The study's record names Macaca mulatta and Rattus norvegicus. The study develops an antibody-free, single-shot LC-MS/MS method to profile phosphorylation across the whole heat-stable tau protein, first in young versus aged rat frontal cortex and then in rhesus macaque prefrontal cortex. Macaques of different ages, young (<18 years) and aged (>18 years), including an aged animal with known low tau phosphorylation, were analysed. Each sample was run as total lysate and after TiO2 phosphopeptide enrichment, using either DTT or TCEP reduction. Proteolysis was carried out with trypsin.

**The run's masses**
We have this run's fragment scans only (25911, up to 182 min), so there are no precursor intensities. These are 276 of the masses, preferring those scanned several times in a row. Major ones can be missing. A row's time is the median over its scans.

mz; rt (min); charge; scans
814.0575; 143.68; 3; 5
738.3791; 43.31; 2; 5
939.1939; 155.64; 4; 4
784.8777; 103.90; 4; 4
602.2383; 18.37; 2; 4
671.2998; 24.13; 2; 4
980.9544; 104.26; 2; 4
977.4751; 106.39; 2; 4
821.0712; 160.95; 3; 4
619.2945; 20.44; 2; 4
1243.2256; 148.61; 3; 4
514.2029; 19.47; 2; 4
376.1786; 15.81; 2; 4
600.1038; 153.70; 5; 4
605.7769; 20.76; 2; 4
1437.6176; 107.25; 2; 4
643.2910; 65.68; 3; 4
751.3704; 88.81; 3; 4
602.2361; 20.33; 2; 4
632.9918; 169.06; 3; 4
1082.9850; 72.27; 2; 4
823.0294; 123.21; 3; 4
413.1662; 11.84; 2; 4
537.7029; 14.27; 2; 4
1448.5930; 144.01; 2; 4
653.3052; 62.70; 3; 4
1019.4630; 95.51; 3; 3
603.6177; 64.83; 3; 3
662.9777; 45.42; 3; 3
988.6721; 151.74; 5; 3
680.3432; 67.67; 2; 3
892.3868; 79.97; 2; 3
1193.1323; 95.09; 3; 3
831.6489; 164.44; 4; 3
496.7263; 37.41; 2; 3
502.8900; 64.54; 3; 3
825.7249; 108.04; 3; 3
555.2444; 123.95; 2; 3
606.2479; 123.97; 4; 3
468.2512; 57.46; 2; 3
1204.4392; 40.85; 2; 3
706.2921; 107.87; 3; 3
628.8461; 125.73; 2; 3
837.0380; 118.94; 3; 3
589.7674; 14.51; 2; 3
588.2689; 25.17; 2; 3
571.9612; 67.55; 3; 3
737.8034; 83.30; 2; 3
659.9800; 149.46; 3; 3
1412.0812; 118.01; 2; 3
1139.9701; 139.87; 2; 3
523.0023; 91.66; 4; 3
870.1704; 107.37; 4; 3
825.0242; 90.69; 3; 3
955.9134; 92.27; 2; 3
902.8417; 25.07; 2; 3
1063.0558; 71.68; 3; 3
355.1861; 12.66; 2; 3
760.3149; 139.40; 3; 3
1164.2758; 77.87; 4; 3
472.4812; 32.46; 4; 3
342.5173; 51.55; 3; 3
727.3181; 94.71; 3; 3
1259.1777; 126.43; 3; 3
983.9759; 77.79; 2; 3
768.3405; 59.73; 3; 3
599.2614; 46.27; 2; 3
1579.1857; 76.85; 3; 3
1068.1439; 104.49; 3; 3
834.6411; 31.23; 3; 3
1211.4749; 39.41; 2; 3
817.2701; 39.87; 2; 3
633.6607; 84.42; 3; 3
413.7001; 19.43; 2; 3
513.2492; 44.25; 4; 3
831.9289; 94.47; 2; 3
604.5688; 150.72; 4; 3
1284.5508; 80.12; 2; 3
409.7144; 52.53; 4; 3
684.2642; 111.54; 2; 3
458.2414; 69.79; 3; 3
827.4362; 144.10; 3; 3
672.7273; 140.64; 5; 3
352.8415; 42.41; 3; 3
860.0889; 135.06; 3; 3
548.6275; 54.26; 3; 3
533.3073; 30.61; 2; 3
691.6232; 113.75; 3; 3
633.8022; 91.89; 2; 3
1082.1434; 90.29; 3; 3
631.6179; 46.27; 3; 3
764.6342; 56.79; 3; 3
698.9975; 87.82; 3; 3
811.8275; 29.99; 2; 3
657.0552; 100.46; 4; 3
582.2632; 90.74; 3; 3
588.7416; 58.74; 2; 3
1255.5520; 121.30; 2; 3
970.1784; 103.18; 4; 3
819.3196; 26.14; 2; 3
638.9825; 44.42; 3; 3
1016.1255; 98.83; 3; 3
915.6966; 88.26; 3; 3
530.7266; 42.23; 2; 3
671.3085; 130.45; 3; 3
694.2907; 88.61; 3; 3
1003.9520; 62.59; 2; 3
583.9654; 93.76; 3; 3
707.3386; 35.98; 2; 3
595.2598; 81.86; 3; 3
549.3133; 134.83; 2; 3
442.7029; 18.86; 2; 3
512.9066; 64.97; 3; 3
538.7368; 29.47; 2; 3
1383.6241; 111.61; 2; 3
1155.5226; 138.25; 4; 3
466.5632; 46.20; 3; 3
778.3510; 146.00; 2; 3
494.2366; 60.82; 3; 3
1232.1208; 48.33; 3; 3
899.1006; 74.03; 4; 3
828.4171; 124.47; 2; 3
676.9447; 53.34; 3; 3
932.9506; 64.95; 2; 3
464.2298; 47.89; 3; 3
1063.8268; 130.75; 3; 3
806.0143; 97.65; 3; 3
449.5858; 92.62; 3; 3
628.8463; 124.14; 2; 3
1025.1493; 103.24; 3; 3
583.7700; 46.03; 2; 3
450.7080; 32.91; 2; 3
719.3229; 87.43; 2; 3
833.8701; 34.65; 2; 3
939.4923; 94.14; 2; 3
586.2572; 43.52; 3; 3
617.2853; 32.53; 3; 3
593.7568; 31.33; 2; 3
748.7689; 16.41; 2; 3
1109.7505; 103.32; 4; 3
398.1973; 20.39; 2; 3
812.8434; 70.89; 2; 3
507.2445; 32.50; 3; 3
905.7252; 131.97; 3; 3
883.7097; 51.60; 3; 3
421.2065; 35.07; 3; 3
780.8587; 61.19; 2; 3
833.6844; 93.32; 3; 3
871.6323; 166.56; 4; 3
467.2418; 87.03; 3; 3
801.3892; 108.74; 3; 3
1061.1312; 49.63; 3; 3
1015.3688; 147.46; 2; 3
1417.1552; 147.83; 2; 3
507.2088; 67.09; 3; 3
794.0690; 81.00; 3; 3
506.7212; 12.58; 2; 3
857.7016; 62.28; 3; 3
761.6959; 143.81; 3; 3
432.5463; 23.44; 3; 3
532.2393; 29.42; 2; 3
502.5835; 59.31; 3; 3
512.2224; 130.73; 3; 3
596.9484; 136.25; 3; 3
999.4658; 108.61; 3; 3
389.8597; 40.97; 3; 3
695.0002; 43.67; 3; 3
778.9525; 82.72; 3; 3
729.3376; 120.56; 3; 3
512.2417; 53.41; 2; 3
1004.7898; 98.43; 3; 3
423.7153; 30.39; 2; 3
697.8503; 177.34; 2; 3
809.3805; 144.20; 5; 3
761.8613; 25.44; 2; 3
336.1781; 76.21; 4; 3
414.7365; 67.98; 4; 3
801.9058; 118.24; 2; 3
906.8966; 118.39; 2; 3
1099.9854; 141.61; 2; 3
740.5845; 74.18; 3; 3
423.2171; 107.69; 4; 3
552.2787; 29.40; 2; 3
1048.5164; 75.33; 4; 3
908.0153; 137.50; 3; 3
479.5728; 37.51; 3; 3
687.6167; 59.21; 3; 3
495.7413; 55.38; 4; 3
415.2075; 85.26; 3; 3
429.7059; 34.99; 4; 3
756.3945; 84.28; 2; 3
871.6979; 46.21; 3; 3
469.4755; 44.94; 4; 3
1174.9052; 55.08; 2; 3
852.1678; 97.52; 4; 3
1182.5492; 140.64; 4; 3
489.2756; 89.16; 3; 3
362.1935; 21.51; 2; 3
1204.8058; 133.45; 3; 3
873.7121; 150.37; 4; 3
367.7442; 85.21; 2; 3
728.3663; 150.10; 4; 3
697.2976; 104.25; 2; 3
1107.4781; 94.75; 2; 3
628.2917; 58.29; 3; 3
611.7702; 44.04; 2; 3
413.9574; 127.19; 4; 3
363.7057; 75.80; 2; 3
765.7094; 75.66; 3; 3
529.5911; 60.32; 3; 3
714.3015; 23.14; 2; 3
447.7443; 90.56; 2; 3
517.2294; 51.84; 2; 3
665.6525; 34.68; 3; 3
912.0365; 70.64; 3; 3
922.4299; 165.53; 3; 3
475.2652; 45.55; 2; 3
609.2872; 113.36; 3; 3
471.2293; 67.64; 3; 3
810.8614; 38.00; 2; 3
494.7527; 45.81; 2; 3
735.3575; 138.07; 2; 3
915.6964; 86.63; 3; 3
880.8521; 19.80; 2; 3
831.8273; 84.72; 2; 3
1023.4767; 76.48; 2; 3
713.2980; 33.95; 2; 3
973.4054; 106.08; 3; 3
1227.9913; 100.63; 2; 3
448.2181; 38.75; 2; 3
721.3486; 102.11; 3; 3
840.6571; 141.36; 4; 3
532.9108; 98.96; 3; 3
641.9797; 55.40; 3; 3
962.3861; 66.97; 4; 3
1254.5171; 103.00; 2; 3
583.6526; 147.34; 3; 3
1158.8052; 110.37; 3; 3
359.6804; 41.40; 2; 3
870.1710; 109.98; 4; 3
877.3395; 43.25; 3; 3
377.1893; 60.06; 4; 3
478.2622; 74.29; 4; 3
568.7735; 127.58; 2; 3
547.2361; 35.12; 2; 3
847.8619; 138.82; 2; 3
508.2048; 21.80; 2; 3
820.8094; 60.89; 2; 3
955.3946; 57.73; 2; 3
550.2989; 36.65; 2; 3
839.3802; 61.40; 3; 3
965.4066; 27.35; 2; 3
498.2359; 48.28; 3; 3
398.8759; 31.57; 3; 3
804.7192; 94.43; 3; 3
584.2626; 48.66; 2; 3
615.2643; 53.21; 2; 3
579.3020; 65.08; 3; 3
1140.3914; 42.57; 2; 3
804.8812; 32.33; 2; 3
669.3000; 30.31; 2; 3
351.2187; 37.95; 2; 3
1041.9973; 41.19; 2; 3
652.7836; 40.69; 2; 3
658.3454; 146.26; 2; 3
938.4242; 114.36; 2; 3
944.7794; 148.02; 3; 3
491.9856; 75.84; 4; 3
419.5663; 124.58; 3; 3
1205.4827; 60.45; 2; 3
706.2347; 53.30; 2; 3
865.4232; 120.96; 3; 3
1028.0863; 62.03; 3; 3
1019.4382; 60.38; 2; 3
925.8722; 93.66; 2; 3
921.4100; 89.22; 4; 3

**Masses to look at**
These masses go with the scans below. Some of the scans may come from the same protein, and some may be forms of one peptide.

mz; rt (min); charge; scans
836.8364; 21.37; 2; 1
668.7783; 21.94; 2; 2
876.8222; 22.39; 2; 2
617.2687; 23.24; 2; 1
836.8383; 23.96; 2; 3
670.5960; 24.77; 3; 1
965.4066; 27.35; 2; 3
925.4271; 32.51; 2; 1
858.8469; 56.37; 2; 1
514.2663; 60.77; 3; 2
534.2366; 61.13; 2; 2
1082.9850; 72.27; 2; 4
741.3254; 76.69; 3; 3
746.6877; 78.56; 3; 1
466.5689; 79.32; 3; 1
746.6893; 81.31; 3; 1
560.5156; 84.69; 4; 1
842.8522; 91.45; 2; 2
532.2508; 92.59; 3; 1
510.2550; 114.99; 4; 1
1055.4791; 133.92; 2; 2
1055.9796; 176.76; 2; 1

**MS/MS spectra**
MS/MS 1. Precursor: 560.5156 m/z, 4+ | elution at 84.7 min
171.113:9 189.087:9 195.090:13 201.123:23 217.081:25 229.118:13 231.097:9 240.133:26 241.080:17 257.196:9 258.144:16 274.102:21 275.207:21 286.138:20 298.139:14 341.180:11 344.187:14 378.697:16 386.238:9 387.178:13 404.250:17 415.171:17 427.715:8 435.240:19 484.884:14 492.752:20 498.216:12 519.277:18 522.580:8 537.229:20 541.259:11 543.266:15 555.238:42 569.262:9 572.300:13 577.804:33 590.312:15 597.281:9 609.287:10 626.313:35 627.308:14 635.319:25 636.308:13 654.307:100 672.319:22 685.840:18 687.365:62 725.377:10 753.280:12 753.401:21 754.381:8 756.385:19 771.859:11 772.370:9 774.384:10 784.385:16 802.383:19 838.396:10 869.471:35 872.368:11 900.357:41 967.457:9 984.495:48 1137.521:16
Assignments: 654.307: b6-H2O, 687.365: y6, 984.495: y9-H3PO4, 555.238: b5-H2O, 869.471: y8-H3PO4, 577.804: y11-H3PO4++, 240.133: int EK-H2O, 635.319: y12-H3PO4++, 217.081: int TN[+0.9840], 201.123: int VT, 672.319: b6, 274.102: int TN[+0.9840]G, 275.207: y2, 286.138: int N[+0.9840]GL, 492.752: y9-H3PO4++, 435.240: y8-H3PO4++, 756.385: y7-H3PO4, 519.277: y4, 685.840: y13-H3PO4++, 404.250: y3, 241.080: b2-H2O, 258.144: int EK, 378.697: y7-H3PO4++, 590.312: y5, 344.187: y6++, 572.300: y5-H2O, 229.118: int LD, 498.216: b4-H2O, 541.259: int PADEK, 967.457: y8, 231.097: a2, 386.238: y3-H2O, 257.196: y2-H2O, 189.087: int TN[+0.9840]-CO, 171.113: int GL, 427.715: b8-H2O++
Call: EEEKGVVTN[+0.9840]GLDLS[+79.9663]PADEKK, 90%

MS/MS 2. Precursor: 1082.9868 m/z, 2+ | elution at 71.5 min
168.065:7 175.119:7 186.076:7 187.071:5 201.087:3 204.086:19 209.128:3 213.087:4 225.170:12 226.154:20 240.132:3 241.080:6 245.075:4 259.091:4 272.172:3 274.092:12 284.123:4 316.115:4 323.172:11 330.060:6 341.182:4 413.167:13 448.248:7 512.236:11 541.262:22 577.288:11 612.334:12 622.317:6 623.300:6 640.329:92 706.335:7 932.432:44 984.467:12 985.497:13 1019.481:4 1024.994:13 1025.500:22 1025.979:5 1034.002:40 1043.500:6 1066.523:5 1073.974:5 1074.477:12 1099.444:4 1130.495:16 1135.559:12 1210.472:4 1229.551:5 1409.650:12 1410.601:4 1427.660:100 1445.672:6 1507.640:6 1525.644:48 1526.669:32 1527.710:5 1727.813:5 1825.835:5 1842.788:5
Assignments: 1427.660: y13-H3PO4, 640.329: b6, 1525.644: y13, 932.432: y8, 1034.002: precursor-H3PO4++, 541.262: b5, 226.154: b2, 1130.495: y10-H3PO4, 413.167: int PDAE, 1074.477: precursor-NH3++, 612.334: a6, 1135.559: b11-H3PO4, 323.172: b3-H2O, 512.236: int PDAEV, 577.288: y5, 175.119: y1, 706.335: y6, 448.248: y4, 1507.640: y13-H2O, 241.080: int EE-H2O, 623.300: b6-NH3, 622.317: b6-H2O, 187.071: int DA, 1073.974: precursor-H2O++, 1229.551: y11-H3PO4, 1066.523: b10, 1099.444: y9, 316.115: int DAE, 1210.472: y10-H2O, 284.123: int PDA, 341.182: b3, 259.091: int EE, 213.087: int PD, 201.087: int AE, 209.128: b2-NH3
Call: KPDAEVPTVES[+79.9663]PEEEATTR, 99%

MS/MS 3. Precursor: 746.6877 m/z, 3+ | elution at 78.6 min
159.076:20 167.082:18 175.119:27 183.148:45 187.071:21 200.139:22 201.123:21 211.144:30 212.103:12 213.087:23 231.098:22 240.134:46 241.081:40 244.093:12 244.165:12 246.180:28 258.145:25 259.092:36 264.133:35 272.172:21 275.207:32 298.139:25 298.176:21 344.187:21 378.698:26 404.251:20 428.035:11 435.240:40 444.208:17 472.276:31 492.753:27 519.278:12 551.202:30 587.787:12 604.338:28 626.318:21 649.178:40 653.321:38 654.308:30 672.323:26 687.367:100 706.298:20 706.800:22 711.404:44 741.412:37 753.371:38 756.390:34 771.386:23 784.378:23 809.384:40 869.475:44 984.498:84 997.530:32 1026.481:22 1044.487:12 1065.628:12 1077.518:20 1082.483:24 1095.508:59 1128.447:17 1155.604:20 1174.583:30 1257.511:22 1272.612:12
Against scan 1, the neutral mass is about 0.99 Da lighter. The peaks in common include that scan's b6, y2, y3, y4, y6 and y6++.
Assignments: 687.367: y6, 984.498: y9-H3PO4, 869.475: y8-H3PO4, 435.240: y8-H3PO4++, 241.081: b2-H2O, 753.371: b7-H2O, 259.092: b2, 756.390: y7-H3PO4, 275.207: y2, 654.308: b6-H2O, 492.753: y9-H3PO4++, 378.698: y7-H3PO4++, 672.323: b6, 1082.483: y9, 771.386: b7, 231.098: a2, 1026.481: b10-NH3, 344.187: y6++, 404.251: y3, 444.208: int EEKG, 519.278: y4
Call: EEEKGVVTNGLDLS[+79.9663]PADEKK, 99%

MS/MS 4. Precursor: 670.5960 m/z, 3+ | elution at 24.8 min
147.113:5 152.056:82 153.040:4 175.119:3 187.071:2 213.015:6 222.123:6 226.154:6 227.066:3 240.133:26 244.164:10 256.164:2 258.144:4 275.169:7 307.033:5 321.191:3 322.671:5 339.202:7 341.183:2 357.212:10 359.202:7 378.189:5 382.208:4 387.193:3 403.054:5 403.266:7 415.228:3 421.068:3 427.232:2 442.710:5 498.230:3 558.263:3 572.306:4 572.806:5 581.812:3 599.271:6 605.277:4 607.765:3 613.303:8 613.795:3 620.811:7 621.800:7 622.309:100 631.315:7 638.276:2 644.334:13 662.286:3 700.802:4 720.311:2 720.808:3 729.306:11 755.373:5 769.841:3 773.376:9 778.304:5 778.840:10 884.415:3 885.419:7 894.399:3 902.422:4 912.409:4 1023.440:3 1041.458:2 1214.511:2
Assignments: 240.133: b2-H2O, 644.334: y7-H3PO4, 357.212: b3, 773.376: y8-H3PO4, 339.202: b3-H2O, 275.169: y3, 403.266: y4, 147.113: y1, 322.671: y7-H3PO4++, 778.304: y16-H3PO4++, 912.409: b10-H3PO4, 902.422: y9-H3PO4, 258.144: b2, 387.193: y8-H3PO4++, 1041.458: b11-H3PO4
Call: EKVGGEGGS[+79.9663]EEEGS[+79.9663]DKGAK, 90%

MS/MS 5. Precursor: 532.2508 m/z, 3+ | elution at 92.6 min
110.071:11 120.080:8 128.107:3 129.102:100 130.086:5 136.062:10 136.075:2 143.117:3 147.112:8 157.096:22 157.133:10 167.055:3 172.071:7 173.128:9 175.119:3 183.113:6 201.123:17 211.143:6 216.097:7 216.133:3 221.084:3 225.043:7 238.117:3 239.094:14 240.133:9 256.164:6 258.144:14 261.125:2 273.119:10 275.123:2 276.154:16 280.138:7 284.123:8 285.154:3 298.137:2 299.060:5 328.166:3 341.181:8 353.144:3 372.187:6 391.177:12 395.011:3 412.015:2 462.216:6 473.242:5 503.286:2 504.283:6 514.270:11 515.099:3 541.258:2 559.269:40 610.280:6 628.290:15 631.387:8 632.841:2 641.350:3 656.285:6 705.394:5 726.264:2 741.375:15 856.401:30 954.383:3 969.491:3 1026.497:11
Assignments: 129.102: a2, 559.269: y5, 856.401: y8-H3PO4, 157.096: b2, 201.123: int VT, 276.154: y2, 741.375: y7-H3PO4, 628.290: y6-H3PO4, 258.144: y2-H2O, 391.177: y3, 1026.497: y10-H3PO4, 273.119: int TNG, 173.128: int VT-CO, 147.112: y1, 284.123: int PAD, 280.138: y5++, 216.097: int TN, 172.071: int NG, 183.113: int VT-H2O, 462.216: y4, 256.164: b3, 372.187: int VTNG, 130.086: y1-NH3, 969.491: y9-H3PO4, 954.383: y8, 285.154: int NGL, 641.350: b7, 726.264: y6, 541.258: y5-H2O
Call: GVVTNGLDLS[+79.9663]PADEK, 99%

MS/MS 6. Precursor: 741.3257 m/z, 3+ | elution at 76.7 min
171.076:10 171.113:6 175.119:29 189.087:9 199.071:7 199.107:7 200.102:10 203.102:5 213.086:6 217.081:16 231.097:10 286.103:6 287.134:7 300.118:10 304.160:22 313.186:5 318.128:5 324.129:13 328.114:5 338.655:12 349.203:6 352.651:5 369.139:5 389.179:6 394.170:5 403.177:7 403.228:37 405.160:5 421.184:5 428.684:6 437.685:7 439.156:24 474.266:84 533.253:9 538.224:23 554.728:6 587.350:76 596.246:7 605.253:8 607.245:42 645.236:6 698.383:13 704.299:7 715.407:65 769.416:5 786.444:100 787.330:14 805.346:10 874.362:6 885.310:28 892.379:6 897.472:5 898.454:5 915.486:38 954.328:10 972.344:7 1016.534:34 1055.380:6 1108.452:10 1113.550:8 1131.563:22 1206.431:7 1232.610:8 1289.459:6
Assignments: 786.444: y7, 474.266: y4, 587.350: y5, 715.407: y6, 607.245: b6-H3PO4, 915.486: y8, 403.228: y3, 1016.534: y9, 175.119: y1, 885.310: b8-H2O, 439.156: b4, 538.224: b5, 304.160: y2, 1131.563: y10, 217.081: int TD, 324.129: b3, 698.383: y6-NH3, 805.346: b8-H3PO4, 171.076: int TS-H2O, 300.118: int TDT-H2O, 1108.452: b11-H3PO4, 231.097: int TE, 200.102: int AQ, 189.087: int TS, 1232.610: y11, 605.253: b12-H3PO4++, 1113.550: y10-H2O, 199.071: int TD-H2O, 199.107: int PT, 972.344: b9-H2O, 1206.431: b11, 287.134: y2-NH3, 704.299: b7-H3PO4, 403.177: b8-H3PO4++, 892.379: b9-H3PO4, 171.113: int AV, 1289.459: b12-H2O, 213.086: int TE-H2O, 349.203: y6-H2O++, 554.728: b11-H3PO4++, 645.236: b12-H2O++, 898.454: y8-NH3, 203.102: int TE-CO, 318.128: int TDT, 897.472: y8-H2O, 313.186: int AQL, 769.416: y7-NH3, 405.160: int TSTD, 352.651: b7-H3PO4++
Call: DAHDVS[+79.9663]PTSTDTEAQLAVER, 99%

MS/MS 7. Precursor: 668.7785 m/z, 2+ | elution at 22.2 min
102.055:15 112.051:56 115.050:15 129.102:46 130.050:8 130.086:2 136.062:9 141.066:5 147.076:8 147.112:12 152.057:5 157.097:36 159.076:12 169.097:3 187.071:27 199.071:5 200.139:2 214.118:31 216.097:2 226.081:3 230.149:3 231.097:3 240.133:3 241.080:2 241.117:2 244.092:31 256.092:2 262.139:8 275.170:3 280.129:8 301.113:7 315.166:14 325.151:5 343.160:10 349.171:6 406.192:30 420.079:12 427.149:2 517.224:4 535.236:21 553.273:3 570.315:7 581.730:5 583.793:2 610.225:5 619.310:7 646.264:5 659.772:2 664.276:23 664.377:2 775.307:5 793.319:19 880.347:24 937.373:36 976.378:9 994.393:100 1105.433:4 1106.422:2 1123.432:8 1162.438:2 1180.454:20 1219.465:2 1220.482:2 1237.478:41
Assignments: 994.393: y10, 129.102: a2, 1237.478: y13, 157.097: b2, 937.373: y9, 244.092: int GGE, 214.118: b3, 406.192: y4, 187.071: int GE, 880.347: y8, 664.276: y6, 535.236: y5, 1180.454: y12, 793.319: y7, 115.050: int GG, 102.055: immonium E, 315.166: a4, 147.112: y1, 159.076: int GE-CO, 343.160: b4, 976.378: y10-H2O, 1123.432: y11, 262.139: y2, 301.113: int GGEG, 349.171: y3, 581.730: y12-H2O++, 325.151: b4-H2O, 646.264: y6-H2O, 775.307: y7-H2O, 517.224: y5-H2O, 1105.433: y11-H2O, 226.081: int GGE-H2O, 130.086: y1-NH3, 1219.465: y13-H2O, 659.772: precursor-H2O++, 1162.438: y12-H2O
Call: VGGEGGSEEEGSDK, 99%

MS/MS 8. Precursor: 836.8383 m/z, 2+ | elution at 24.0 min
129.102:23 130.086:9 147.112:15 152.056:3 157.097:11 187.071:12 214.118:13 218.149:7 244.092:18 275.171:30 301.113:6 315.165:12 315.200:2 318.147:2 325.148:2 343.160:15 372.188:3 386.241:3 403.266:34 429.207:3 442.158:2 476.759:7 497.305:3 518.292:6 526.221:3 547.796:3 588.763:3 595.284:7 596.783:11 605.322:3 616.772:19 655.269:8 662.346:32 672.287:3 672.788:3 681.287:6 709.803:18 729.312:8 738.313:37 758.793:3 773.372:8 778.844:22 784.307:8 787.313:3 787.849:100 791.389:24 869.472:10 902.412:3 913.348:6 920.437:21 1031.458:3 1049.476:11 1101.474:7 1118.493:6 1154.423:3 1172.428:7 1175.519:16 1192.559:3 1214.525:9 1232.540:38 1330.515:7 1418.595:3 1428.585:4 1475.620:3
Relative to scan 4, the neutral mass is about 337.10 Da lighter. Recurring here: scan 4's y1, y3 and y4.
Assignments: 787.849: precursor-H3PO4++, 1232.540: y13-H3PO4, 738.313: y16-H3PO4++, 403.266: y4, 662.346: y7, 275.171: y3, 791.389: y8, 129.102: a2, 920.437: y9, 616.772: y13-H3PO4++, 709.803: y15-H3PO4++, 244.092: int GGE, 1175.519: y12-H3PO4, 147.112: y1, 343.160: b4, 214.118: b3, 315.165: a4, 187.071: int GE, 1049.476: y10, 157.097: b2, 130.086: y1-NH3, 773.372: y8-H2O, 655.269: b8-H3PO4, 784.307: b9-H3PO4, 218.149: y2, 1330.515: y13, 1172.428: b13-H3PO4, 518.292: y5, 1118.493: y11-H3PO4, 301.113: int GGEG, 681.287: y14-H3PO4++, 913.348: b10-H3PO4, 1428.585: b16-H3PO4, 1418.595: y15-H3PO4, 605.322: y6, 1475.620: y16-H3PO4, 1031.458: y10-H2O, 372.188: int DKGA, 758.793: y15++, 902.412: y9-H2O, 526.221: b7-H3PO4, 386.241: y4-NH3, 325.148: b4-H2O
Call: VGGEGGS[+79.9663]EEEGSDKGAK, 99%

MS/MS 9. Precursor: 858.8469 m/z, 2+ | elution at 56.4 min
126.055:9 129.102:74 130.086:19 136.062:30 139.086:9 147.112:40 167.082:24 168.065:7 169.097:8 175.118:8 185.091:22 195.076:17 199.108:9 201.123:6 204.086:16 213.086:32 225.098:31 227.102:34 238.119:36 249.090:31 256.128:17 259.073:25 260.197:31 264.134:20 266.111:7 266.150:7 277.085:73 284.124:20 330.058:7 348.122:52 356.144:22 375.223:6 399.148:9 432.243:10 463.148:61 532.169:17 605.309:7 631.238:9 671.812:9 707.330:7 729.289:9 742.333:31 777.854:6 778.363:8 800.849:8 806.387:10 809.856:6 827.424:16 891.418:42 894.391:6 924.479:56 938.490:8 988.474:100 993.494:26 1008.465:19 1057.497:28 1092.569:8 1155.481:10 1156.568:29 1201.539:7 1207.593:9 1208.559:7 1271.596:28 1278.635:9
Assignments: 988.474: y9, 129.102: y1-H2O, 277.085: b2, 463.148: b4, 924.479: y9-CH4SO, 348.122: b3, 891.418: y8, 147.112: y1, 213.086: b2-CH4SO, 249.090: a2, 260.197: y2, 1156.568: y11-H3PO4, 1057.497: y10-H3PO4, 1271.596: y12-H3PO4, 259.073: b2-H2O, 167.082: int PS-H2O, 185.091: int PS, 284.124: b3-CH4SO, 130.086: y1-NH3, 827.424: y8-CH4SO, 1155.481: y10, 432.243: y4, 631.238: b6-H3PO4, 399.148: b4-CH4SO, 671.812: y13-H3PO4++, 707.330: y6, 809.856: precursor-H3PO4++, 375.223: y3
Call: M[+15.9949]EADVS[+79.9663]PPSM[+15.9949]QGDLK, 99%

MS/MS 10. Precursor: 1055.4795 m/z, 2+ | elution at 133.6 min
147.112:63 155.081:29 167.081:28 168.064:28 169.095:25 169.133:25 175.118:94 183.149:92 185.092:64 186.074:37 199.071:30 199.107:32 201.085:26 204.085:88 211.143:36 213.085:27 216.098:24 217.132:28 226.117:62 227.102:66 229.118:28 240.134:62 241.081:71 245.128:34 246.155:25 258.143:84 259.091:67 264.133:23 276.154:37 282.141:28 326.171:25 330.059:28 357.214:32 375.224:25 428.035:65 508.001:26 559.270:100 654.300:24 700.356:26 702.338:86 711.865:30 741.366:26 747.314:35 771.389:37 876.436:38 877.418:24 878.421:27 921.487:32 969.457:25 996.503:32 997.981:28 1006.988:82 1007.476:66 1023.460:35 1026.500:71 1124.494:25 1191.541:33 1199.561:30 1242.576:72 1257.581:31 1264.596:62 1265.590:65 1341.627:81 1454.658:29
Against scan 3, this peptide measures about 128.10 Da lighter. Shared peaks include that scan's b2 and b7. Moved by the same mass: scan 3's y2 to 147.112 (y1 here), y3 to 276.154 (y2 here), y6 to 559.270 (y5 here).
Assignments: 559.270: y5, 258.143: y2-H2O, 1026.500: y10-H3PO4, 241.081: b2-H2O, 259.091: b2, 147.112: y1, 276.154: y2, 771.389: b7, 357.214: int GVVT, 969.457: b9-NH3, 654.300: b6-H2O
Call: EEEKGVVTNGLDLS[+79.9663]PADEK, 90%

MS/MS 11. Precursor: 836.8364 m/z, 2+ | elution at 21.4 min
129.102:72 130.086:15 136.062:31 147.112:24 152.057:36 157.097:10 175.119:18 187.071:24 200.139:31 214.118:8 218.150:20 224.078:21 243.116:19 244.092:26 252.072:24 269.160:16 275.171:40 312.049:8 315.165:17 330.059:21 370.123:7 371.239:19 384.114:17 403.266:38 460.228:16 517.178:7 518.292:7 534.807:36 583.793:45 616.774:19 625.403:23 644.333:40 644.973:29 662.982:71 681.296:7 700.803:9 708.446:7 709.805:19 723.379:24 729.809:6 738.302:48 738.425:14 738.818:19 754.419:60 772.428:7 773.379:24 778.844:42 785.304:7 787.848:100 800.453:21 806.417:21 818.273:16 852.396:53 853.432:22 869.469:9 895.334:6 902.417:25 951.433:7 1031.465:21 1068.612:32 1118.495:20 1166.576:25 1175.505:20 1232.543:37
Same precursor as scan 8, but 3 min earlier. A modification may sit on another residue here, which would move the fragments between the two sites. Recurring here: that scan's b2, b3, y1, y2, y3, y4 and y5.
Assignments: 787.848: precursor-H3PO4++, 129.102: a2, 275.171: y3, 644.333: y7-H3PO4, 403.266: y4, 1232.543: y13-H3PO4, 200.139: y2-H2O, 244.092: int GGE, 902.417: y9-H3PO4, 147.112: y1, 773.379: y8-H3PO4, 1031.465: y10-H3PO4, 218.150: y2, 1118.495: y11-H3PO4, 709.805: y15-H3PO4++, 616.774: y13-H3PO4++, 130.086: y1-NH3, 157.097: b2, 214.118: b3, 518.292: y5, 681.296: y14-H3PO4++
Call: VGGEGGSEEEGS[+79.9663]DKGAK, 99%

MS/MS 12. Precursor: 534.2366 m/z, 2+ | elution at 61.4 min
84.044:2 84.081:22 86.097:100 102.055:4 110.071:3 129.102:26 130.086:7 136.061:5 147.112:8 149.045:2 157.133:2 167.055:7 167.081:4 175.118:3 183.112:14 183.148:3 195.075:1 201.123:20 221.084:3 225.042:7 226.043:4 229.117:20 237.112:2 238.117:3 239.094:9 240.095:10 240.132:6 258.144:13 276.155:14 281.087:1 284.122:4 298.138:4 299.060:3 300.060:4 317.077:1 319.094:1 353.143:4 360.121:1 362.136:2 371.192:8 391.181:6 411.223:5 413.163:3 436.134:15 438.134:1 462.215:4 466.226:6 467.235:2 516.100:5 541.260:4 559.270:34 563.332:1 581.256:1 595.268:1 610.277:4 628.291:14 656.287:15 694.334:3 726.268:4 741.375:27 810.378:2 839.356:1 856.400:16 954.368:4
Against scan 5, the neutral mass is about 527.27 Da lighter. Shared peaks include that scan's y1, y2, y3, y4, y5 and y6.
Assignments: 86.097: immonium L/I, 559.270: y5, 741.375: y7-H3PO4, 129.102: y1-H2O, 84.081: immonium K-NH3, 229.117: b2, 201.123: a2, 856.400: y8-H3PO4, 276.155: y2, 628.291: y6-H3PO4, 258.144: y2-H2O, 371.192: y7-H3PO4++, 147.112: y1, 130.086: y1-NH3, 391.181: y3, 411.223: b4-H3PO4, 102.055: immonium E, 462.215: y4, 726.268: y6, 284.122: int PAD, 541.260: y5-H2O, 413.163: int PADE, 694.334: b7-H3PO4, 84.044: immonium E-H2O, 839.356: y7, 281.087: int LS[+79.9663]
Call: LDLS[+79.9663]PADEK, 99%

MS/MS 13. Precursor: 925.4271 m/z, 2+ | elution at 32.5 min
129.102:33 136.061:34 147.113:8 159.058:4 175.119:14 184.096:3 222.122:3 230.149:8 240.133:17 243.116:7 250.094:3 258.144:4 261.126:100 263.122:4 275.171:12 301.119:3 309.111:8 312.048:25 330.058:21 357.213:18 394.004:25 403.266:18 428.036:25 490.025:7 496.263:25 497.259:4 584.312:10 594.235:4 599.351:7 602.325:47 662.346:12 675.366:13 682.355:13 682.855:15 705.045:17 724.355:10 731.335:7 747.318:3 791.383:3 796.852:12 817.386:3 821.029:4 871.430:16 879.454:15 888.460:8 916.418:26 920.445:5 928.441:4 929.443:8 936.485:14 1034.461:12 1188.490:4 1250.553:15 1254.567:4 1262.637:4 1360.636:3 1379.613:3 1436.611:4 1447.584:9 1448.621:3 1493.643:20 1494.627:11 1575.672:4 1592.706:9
Compared with scan 4, this peptide measures about 159.93 Da lighter. The peaks in common include that scan's b2, b3, y1, y3 and y4.
Assignments: 129.102: y1-H2O, 916.418: precursor-H2O++, 1493.643: y16, 357.213: b3, 403.266: y4, 240.133: b2-H2O, 1250.553: y13, 796.852: y17++, 275.171: y3, 662.346: y7, 1447.584: b15, 1592.706: y17, 230.149: a2, 147.113: y1, 920.445: y9, 1436.611: y15, 258.144: b2, 1575.672: b16, 1188.490: b12, 791.383: y8, 747.318: y16++
Call: EKVGGEGGSEEEGSDKGAK, 99%

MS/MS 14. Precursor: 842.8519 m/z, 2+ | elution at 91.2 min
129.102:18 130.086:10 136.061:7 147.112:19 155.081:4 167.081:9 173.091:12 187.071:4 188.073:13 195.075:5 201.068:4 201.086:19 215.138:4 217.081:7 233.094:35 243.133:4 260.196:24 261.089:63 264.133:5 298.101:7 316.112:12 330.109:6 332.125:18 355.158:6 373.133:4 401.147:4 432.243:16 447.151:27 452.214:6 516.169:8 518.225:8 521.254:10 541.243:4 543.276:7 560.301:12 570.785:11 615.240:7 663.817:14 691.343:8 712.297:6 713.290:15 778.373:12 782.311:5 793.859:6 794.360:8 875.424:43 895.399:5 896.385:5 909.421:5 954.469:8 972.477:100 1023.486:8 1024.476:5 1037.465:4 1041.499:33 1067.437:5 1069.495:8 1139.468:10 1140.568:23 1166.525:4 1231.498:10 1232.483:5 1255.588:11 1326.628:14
Relative to scan 9, this peptide measures about 31.99 Da lighter. Recurring here: scan 9's y1, y2 and y4.
Assignments: 972.477: y9, 261.089: b2, 875.424: y8, 233.094: a2, 1041.499: y10-H3PO4, 447.151: b4, 260.196: y2, 1140.568: y11-H3PO4, 201.086: int EA, 147.112: y1, 129.102: y1-H2O, 332.125: b3, 432.243: y4, 1326.628: y13-H3PO4, 663.817: y13-H3PO4++, 316.112: int EAD, 560.301: y5, 778.373: y7, 173.091: int EA-CO, 570.785: y11-H3PO4++, 1255.588: y12-H3PO4, 1139.468: y10, 521.254: y10-H3PO4++, 130.086: y1-NH3, 794.360: precursor-H3PO4++ iso1, 954.469: y9-H2O, 691.343: y6, 543.276: y5-NH3, 615.240: b6-H3PO4, 298.101: int EAD-H2O, 712.297: b7-H3PO4, 793.859: precursor-H3PO4++, 896.385: b9-H3PO4, 187.071: int AD, 541.243: int PPSMQ
Call: MEADVS[+79.9663]PPSMQGDLK, 99%

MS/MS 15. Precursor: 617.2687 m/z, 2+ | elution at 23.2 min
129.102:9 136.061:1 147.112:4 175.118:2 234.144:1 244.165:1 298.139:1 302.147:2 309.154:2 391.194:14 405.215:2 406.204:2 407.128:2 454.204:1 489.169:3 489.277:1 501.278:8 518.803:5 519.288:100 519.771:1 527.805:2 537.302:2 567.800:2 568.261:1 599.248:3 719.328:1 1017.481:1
Assignments: no assignments
Call: none found

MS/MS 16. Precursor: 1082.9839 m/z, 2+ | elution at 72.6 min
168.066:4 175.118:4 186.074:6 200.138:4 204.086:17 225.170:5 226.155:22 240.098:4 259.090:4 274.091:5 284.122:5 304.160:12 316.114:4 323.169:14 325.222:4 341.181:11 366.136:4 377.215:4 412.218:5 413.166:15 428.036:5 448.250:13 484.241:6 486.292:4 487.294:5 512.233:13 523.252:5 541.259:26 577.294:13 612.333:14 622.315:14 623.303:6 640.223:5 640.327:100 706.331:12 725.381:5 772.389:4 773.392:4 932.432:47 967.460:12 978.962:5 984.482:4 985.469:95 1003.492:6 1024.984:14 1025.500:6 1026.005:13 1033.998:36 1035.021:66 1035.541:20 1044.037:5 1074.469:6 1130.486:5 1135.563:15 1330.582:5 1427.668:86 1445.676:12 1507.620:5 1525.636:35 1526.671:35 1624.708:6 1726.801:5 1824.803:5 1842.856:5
Same precursor as scan 2. The peaks in common include scan 2's b5, b6, y1, y4, y5, y6, y8 and y13.
Assignments: 640.327: b6, 1427.668: y13-H3PO4, 932.432: y8, 1033.998: precursor-H3PO4++, 1525.636: y13, 541.259: b5, 226.155: b2, 413.166: int PDAE, 1135.563: b11-H3PO4, 612.333: a6, 622.315: b6-H2O, 323.169: b3-H2O, 448.250: y4, 512.233: int PDAEV, 577.294: y5, 706.331: y6, 341.181: b3, 1074.469: precursor-NH3++, 623.303: b6-NH3, 1624.708: y14, 412.218: b4, 284.122: int PDA, 1824.803: y16, 523.252: b5-H2O, 1330.582: b12, 1130.486: y10-H3PO4, 1507.620: y13-H2O, 1726.801: y16-H3PO4, 175.118: y1, 377.215: y3, 316.114: int DAE, 259.090: int EE
Call: KPDAEVPTVES[+79.9663]PEEEATTR, 95%

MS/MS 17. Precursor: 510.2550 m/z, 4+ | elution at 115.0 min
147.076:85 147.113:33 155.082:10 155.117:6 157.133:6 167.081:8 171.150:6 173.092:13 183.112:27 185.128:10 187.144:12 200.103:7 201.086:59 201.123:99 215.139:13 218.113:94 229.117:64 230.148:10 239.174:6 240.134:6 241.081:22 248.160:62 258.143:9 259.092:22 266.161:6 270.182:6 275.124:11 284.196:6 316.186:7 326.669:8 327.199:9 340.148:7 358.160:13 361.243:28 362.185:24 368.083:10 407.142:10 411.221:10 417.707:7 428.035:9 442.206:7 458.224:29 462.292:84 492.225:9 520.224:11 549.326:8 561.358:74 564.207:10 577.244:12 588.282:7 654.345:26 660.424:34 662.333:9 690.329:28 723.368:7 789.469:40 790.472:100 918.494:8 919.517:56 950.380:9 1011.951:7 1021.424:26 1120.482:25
Assignments: 462.292: y4, 561.358: y5, 248.160: y2, 201.086: b2, 789.469: y7, 660.424: y6, 147.113: y1, 458.224: int KEEA, 361.243: y3, 690.329: b13-H3PO4++, 654.345: int PVKEEA, 1021.424: b9, 1120.482: b10, 362.185: b7-H3PO4++, 173.092: a2, 358.160: int VEE, 368.083: b3, 230.148: y2-H2O, 564.207: b5, 950.380: b8, 723.368: b7-H3PO4, 340.148: int VEE-H2O, 316.186: int TIT
Call: AES[+79.9663]PVKEEAVEEVVTITK, 99%

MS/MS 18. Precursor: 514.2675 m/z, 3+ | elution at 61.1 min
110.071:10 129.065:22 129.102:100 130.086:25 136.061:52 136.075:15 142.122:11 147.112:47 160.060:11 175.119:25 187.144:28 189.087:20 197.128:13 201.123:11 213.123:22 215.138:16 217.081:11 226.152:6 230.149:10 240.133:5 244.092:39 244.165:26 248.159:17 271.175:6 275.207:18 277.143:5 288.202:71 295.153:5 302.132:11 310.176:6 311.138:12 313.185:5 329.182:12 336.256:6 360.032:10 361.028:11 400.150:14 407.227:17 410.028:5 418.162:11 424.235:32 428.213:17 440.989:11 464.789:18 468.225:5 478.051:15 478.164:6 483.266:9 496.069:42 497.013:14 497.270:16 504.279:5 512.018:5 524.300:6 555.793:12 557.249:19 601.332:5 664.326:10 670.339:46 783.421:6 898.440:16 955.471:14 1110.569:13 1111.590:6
Assignments: 129.102: y1-H2O, 147.112: y1, 187.144: a2, 130.086: y1-NH3, 248.159: y2, 215.138: b2, 136.075: immonium Y, 1110.569: y11, 197.128: b2-H2O, 555.793: y11++, 230.149: y2-H2O, 524.300: y4
Call: ITSEGGDGATKYITK, 90%

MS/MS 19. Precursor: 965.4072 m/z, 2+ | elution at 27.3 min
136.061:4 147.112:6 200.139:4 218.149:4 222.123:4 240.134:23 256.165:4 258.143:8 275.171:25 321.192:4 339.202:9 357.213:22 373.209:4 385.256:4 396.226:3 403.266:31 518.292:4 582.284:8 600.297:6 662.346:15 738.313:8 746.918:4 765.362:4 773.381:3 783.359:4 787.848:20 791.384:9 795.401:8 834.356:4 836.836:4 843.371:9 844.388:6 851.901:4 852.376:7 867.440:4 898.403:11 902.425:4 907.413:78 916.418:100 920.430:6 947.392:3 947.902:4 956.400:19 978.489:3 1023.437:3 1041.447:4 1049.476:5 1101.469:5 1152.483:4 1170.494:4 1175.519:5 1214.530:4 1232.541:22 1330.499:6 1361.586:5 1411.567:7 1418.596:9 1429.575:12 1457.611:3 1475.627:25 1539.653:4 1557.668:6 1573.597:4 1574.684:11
Relative to scan 4, the neutral mass is about 79.97 Da lighter. The peaks in common include scan 4's b2, b3, y1, y3 and y4.
Assignments: 916.418: precursor-H3PO4++, 403.266: y4, 275.171: y3, 1475.627: y16-H3PO4, 240.134: b2-H2O, 357.213: b3, 1232.541: y13-H3PO4, 787.848: y17-H3PO4++, 956.400: precursor-H2O++, 662.346: y7, 1429.575: b15-H3PO4, 1574.684: y17-H3PO4, 1418.596: y15-H3PO4, 339.202: b3-H2O, 791.384: y8, 843.371: b18-H3PO4++, 738.313: y16-H3PO4++, 258.143: b2, 582.284: b6-H2O, 1557.668: b16-H3PO4, 600.297: b6, 147.112: y1, 920.430: y9, 1049.476: y10, 1175.519: y12-H3PO4, 1361.586: y14-H3PO4, 1573.597: y16, 851.901: y18-H3PO4++, 1170.494: b12-H3PO4, 218.149: y2, 385.256: y4-H2O, 836.836: y17++, 518.292: y5, 1041.447: b11-H3PO4, 200.139: y2-H2O, 902.425: y9-H2O, 783.359: b9-H3PO4, 773.381: y8-H2O, 396.226: b4-H2O
Call: EKVGGEGGS[+79.9663]EEEGSDKGAK, 99%

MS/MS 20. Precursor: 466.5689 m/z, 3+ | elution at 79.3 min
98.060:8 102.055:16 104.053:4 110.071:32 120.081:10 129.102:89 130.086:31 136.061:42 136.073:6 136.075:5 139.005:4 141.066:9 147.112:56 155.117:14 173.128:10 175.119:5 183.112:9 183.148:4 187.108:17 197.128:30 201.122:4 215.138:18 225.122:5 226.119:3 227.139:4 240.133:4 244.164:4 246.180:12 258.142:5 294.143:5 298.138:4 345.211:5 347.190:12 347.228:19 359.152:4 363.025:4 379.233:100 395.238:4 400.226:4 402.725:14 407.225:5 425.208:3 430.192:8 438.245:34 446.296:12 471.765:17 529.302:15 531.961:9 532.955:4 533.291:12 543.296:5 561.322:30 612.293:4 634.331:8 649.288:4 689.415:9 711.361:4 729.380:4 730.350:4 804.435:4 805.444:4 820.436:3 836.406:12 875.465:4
Assignments: 129.102: y1-H2O, 147.112: y1, 438.245: y8++, 130.086: y1-NH3, 561.322: y5, 347.228: y3, 215.138: a2, 102.055: a1, 402.725: y7++, 446.296: y4, 246.180: y2, 689.415: y6, 430.192: int ADKD, 225.122: b2-H2O, 345.211: y6++, 359.152: int DKD, 804.435: y7
Call: ELS[+79.9663]LADKDVTVK, 99%

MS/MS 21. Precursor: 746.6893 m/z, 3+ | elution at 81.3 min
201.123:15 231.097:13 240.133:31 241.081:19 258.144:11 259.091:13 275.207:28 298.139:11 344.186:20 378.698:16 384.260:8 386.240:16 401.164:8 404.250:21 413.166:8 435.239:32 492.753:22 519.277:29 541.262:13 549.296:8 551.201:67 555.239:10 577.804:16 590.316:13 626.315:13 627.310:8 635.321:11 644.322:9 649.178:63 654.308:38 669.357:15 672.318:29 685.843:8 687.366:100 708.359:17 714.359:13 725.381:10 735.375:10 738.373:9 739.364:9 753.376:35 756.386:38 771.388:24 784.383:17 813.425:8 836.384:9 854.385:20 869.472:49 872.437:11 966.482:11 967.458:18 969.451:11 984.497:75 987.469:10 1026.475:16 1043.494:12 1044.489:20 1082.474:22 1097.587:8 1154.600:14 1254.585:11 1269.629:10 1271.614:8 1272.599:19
Same precursor as scan 3, but 3 min later. The peaks in common include scan 3's b6, b7, y2, y3, y4, y6, y6++ and y9.
Assignments: 687.366: y6, 984.497: y9-H3PO4, 869.472: y8-H3PO4, 654.308: b6-H2O, 756.386: y7-H3PO4, 753.376: b7-H2O, 435.239: y8-H3PO4++, 240.133: int EK-H2O, 672.318: b6, 519.277: y4, 275.207: y2, 771.388: b7, 1082.474: y9, 492.753: y9-H3PO4++, 404.250: y3, 344.186: y6++, 241.081: b2-H2O, 967.458: y8, 378.698: y7-H3PO4++, 1026.475: b10-NH3, 577.804: y11-H3PO4++, 386.240: y3-H2O, 201.123: int VT, 669.357: y6-H2O, 1154.600: y11-H3PO4, 541.262: int PADEK, 231.097: a2, 259.091: b2, 590.316: y5, 1043.494: b10, 1254.585: b12-NH3, 258.144: int EK, 872.437: b8, 969.451: b9-NH3, 555.239: b5-H2O, 644.322: a6, 1271.614: b12, 549.296: y10-H3PO4++, 413.166: int PADE, 627.310: b12-H2O++, 384.260: int KGVV, 1097.587: y10-H3PO4
Call: EEEKGVVTNGLDLS[+79.9663]PADEKK, 99%

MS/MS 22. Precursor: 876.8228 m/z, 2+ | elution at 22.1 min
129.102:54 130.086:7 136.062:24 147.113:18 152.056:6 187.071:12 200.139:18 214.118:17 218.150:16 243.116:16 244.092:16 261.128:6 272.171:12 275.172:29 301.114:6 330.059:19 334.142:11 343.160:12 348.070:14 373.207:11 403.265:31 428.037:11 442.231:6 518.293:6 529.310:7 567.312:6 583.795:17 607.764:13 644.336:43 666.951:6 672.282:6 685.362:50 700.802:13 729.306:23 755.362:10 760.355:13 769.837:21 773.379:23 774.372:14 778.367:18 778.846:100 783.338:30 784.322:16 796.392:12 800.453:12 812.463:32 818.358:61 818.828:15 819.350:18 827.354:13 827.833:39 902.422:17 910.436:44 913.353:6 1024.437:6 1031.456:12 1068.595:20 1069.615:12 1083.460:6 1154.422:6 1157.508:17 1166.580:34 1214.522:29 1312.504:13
Compared with scan 8, the neutral mass is about 79.97 Da heavier. Shared peaks include scan 8's b3, b4, y1, y2, y3, y4 and y5.
Assignments: 129.102: a2, 644.336: y7-H3PO4, 827.833: precursor-H3PO4++, 403.265: y4, 275.172: y3, 773.379: y8-H3PO4, 200.139: y2-H2O, 147.113: y1, 214.118: b3, 902.422: y9-H3PO4, 244.092: int GGE, 218.150: y2, 1312.504: y13-H3PO4, 343.160: b4, 1031.456: y10-H3PO4, 130.086: y1-NH3, 913.353: b10-H3PO4, 518.293: y5, 301.114: int GGEG
Call: VGGEGGS[+79.9663]EEEGS[+79.9663]DKGAK, 99%

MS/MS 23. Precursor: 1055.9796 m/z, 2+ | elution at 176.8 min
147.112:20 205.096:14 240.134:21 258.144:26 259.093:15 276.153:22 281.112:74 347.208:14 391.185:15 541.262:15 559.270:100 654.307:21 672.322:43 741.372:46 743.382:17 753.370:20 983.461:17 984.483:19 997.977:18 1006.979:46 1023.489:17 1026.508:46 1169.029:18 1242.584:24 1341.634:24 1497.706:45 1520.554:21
Assignments: 559.270: y5, 1026.508: y10-H3PO4, 741.372: y7-H3PO4, 672.322: b6, 258.144: y2-H2O, 276.153: y2, 654.307: b6-H2O, 147.112: y1, 753.370: b7-H2O, 259.093: b2, 541.262: y5-H2O, 391.185: y3
Call: EEEKGVVTNGLDLS[+79.9663]PADEK picked at isotope +1, 90%

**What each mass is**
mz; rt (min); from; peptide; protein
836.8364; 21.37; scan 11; VGGEGGSEEEGS[+79.9663]DKGAK; NEFM
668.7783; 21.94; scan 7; VGGEGGSEEEGSDK; NEFM
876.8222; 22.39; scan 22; VGGEGGS[+79.9663]EEEGS[+79.9663]DKGAK; NEFM
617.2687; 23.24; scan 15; no label; -
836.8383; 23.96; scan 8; VGGEGGS[+79.9663]EEEGSDKGAK; NEFM
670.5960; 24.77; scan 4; EKVGGEGGS[+79.9663]EEEGS[+79.9663]DKGAK; NEFM
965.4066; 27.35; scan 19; EKVGGEGGS[+79.9663]EEEGSDKGAK; NEFM
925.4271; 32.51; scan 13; EKVGGEGGSEEEGSDKGAK; NEFM
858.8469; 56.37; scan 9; M[+15.9949]EADVS[+79.9663]PPSM[+15.9949]QGDLK; AHNAK2
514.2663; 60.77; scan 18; ITSEGGDGATKYITK; NEFM
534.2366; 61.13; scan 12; LDLS[+79.9663]PADEK; NEFM
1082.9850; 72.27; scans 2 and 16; KPDAEVPTVES[+79.9663]PEEEATTR; AHNAK2
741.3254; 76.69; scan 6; DAHDVS[+79.9663]PTSTDTEAQLAVER; AHNAK2
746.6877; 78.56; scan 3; EEEKGVVTNGLDLS[+79.9663]PADEKK; NEFM
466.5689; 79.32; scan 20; ELS[+79.9663]LADKDVTVK; AHNAK2
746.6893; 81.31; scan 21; EEEKGVVTNGLDLS[+79.9663]PADEKK; NEFM
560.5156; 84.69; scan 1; EEEKGVVTN[+0.9840]GLDLS[+79.9663]PADEKK; NEFM
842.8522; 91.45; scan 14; MEADVS[+79.9663]PPSMQGDLK; AHNAK2
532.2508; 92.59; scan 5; GVVTNGLDLS[+79.9663]PADEK; NEFM
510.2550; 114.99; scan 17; AES[+79.9663]PVKEEAVEEVVTITK; NEFM
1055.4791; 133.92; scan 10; EEEKGVVTNGLDLS[+79.9663]PADEK; NEFM
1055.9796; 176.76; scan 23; EEEKGVVTNGLDLS[+79.9663]PADEK picked at isotope +1; NEFM

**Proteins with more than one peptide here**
- Scans 1, 3, 4, 5, 7, 8, 10, 11, 12, 13, 17, 18, 19, 21, 22 and 23: 9 peptides of Neurofilament medium polypeptide (NEFM, F6XT64). These scans cover residues 737-754, 778-796, 827-846 and 864-878 of its 919 residues.
- Scans 2, 6, 9, 14, 16 and 20: 4 peptides of AHNAK nucleoprotein 2 (AHNAK2, A0A5F7ZVU6). These scans cover residues 188-207, 1093-1107, 1206-1217 and 5328-5346 of its 5953 residues.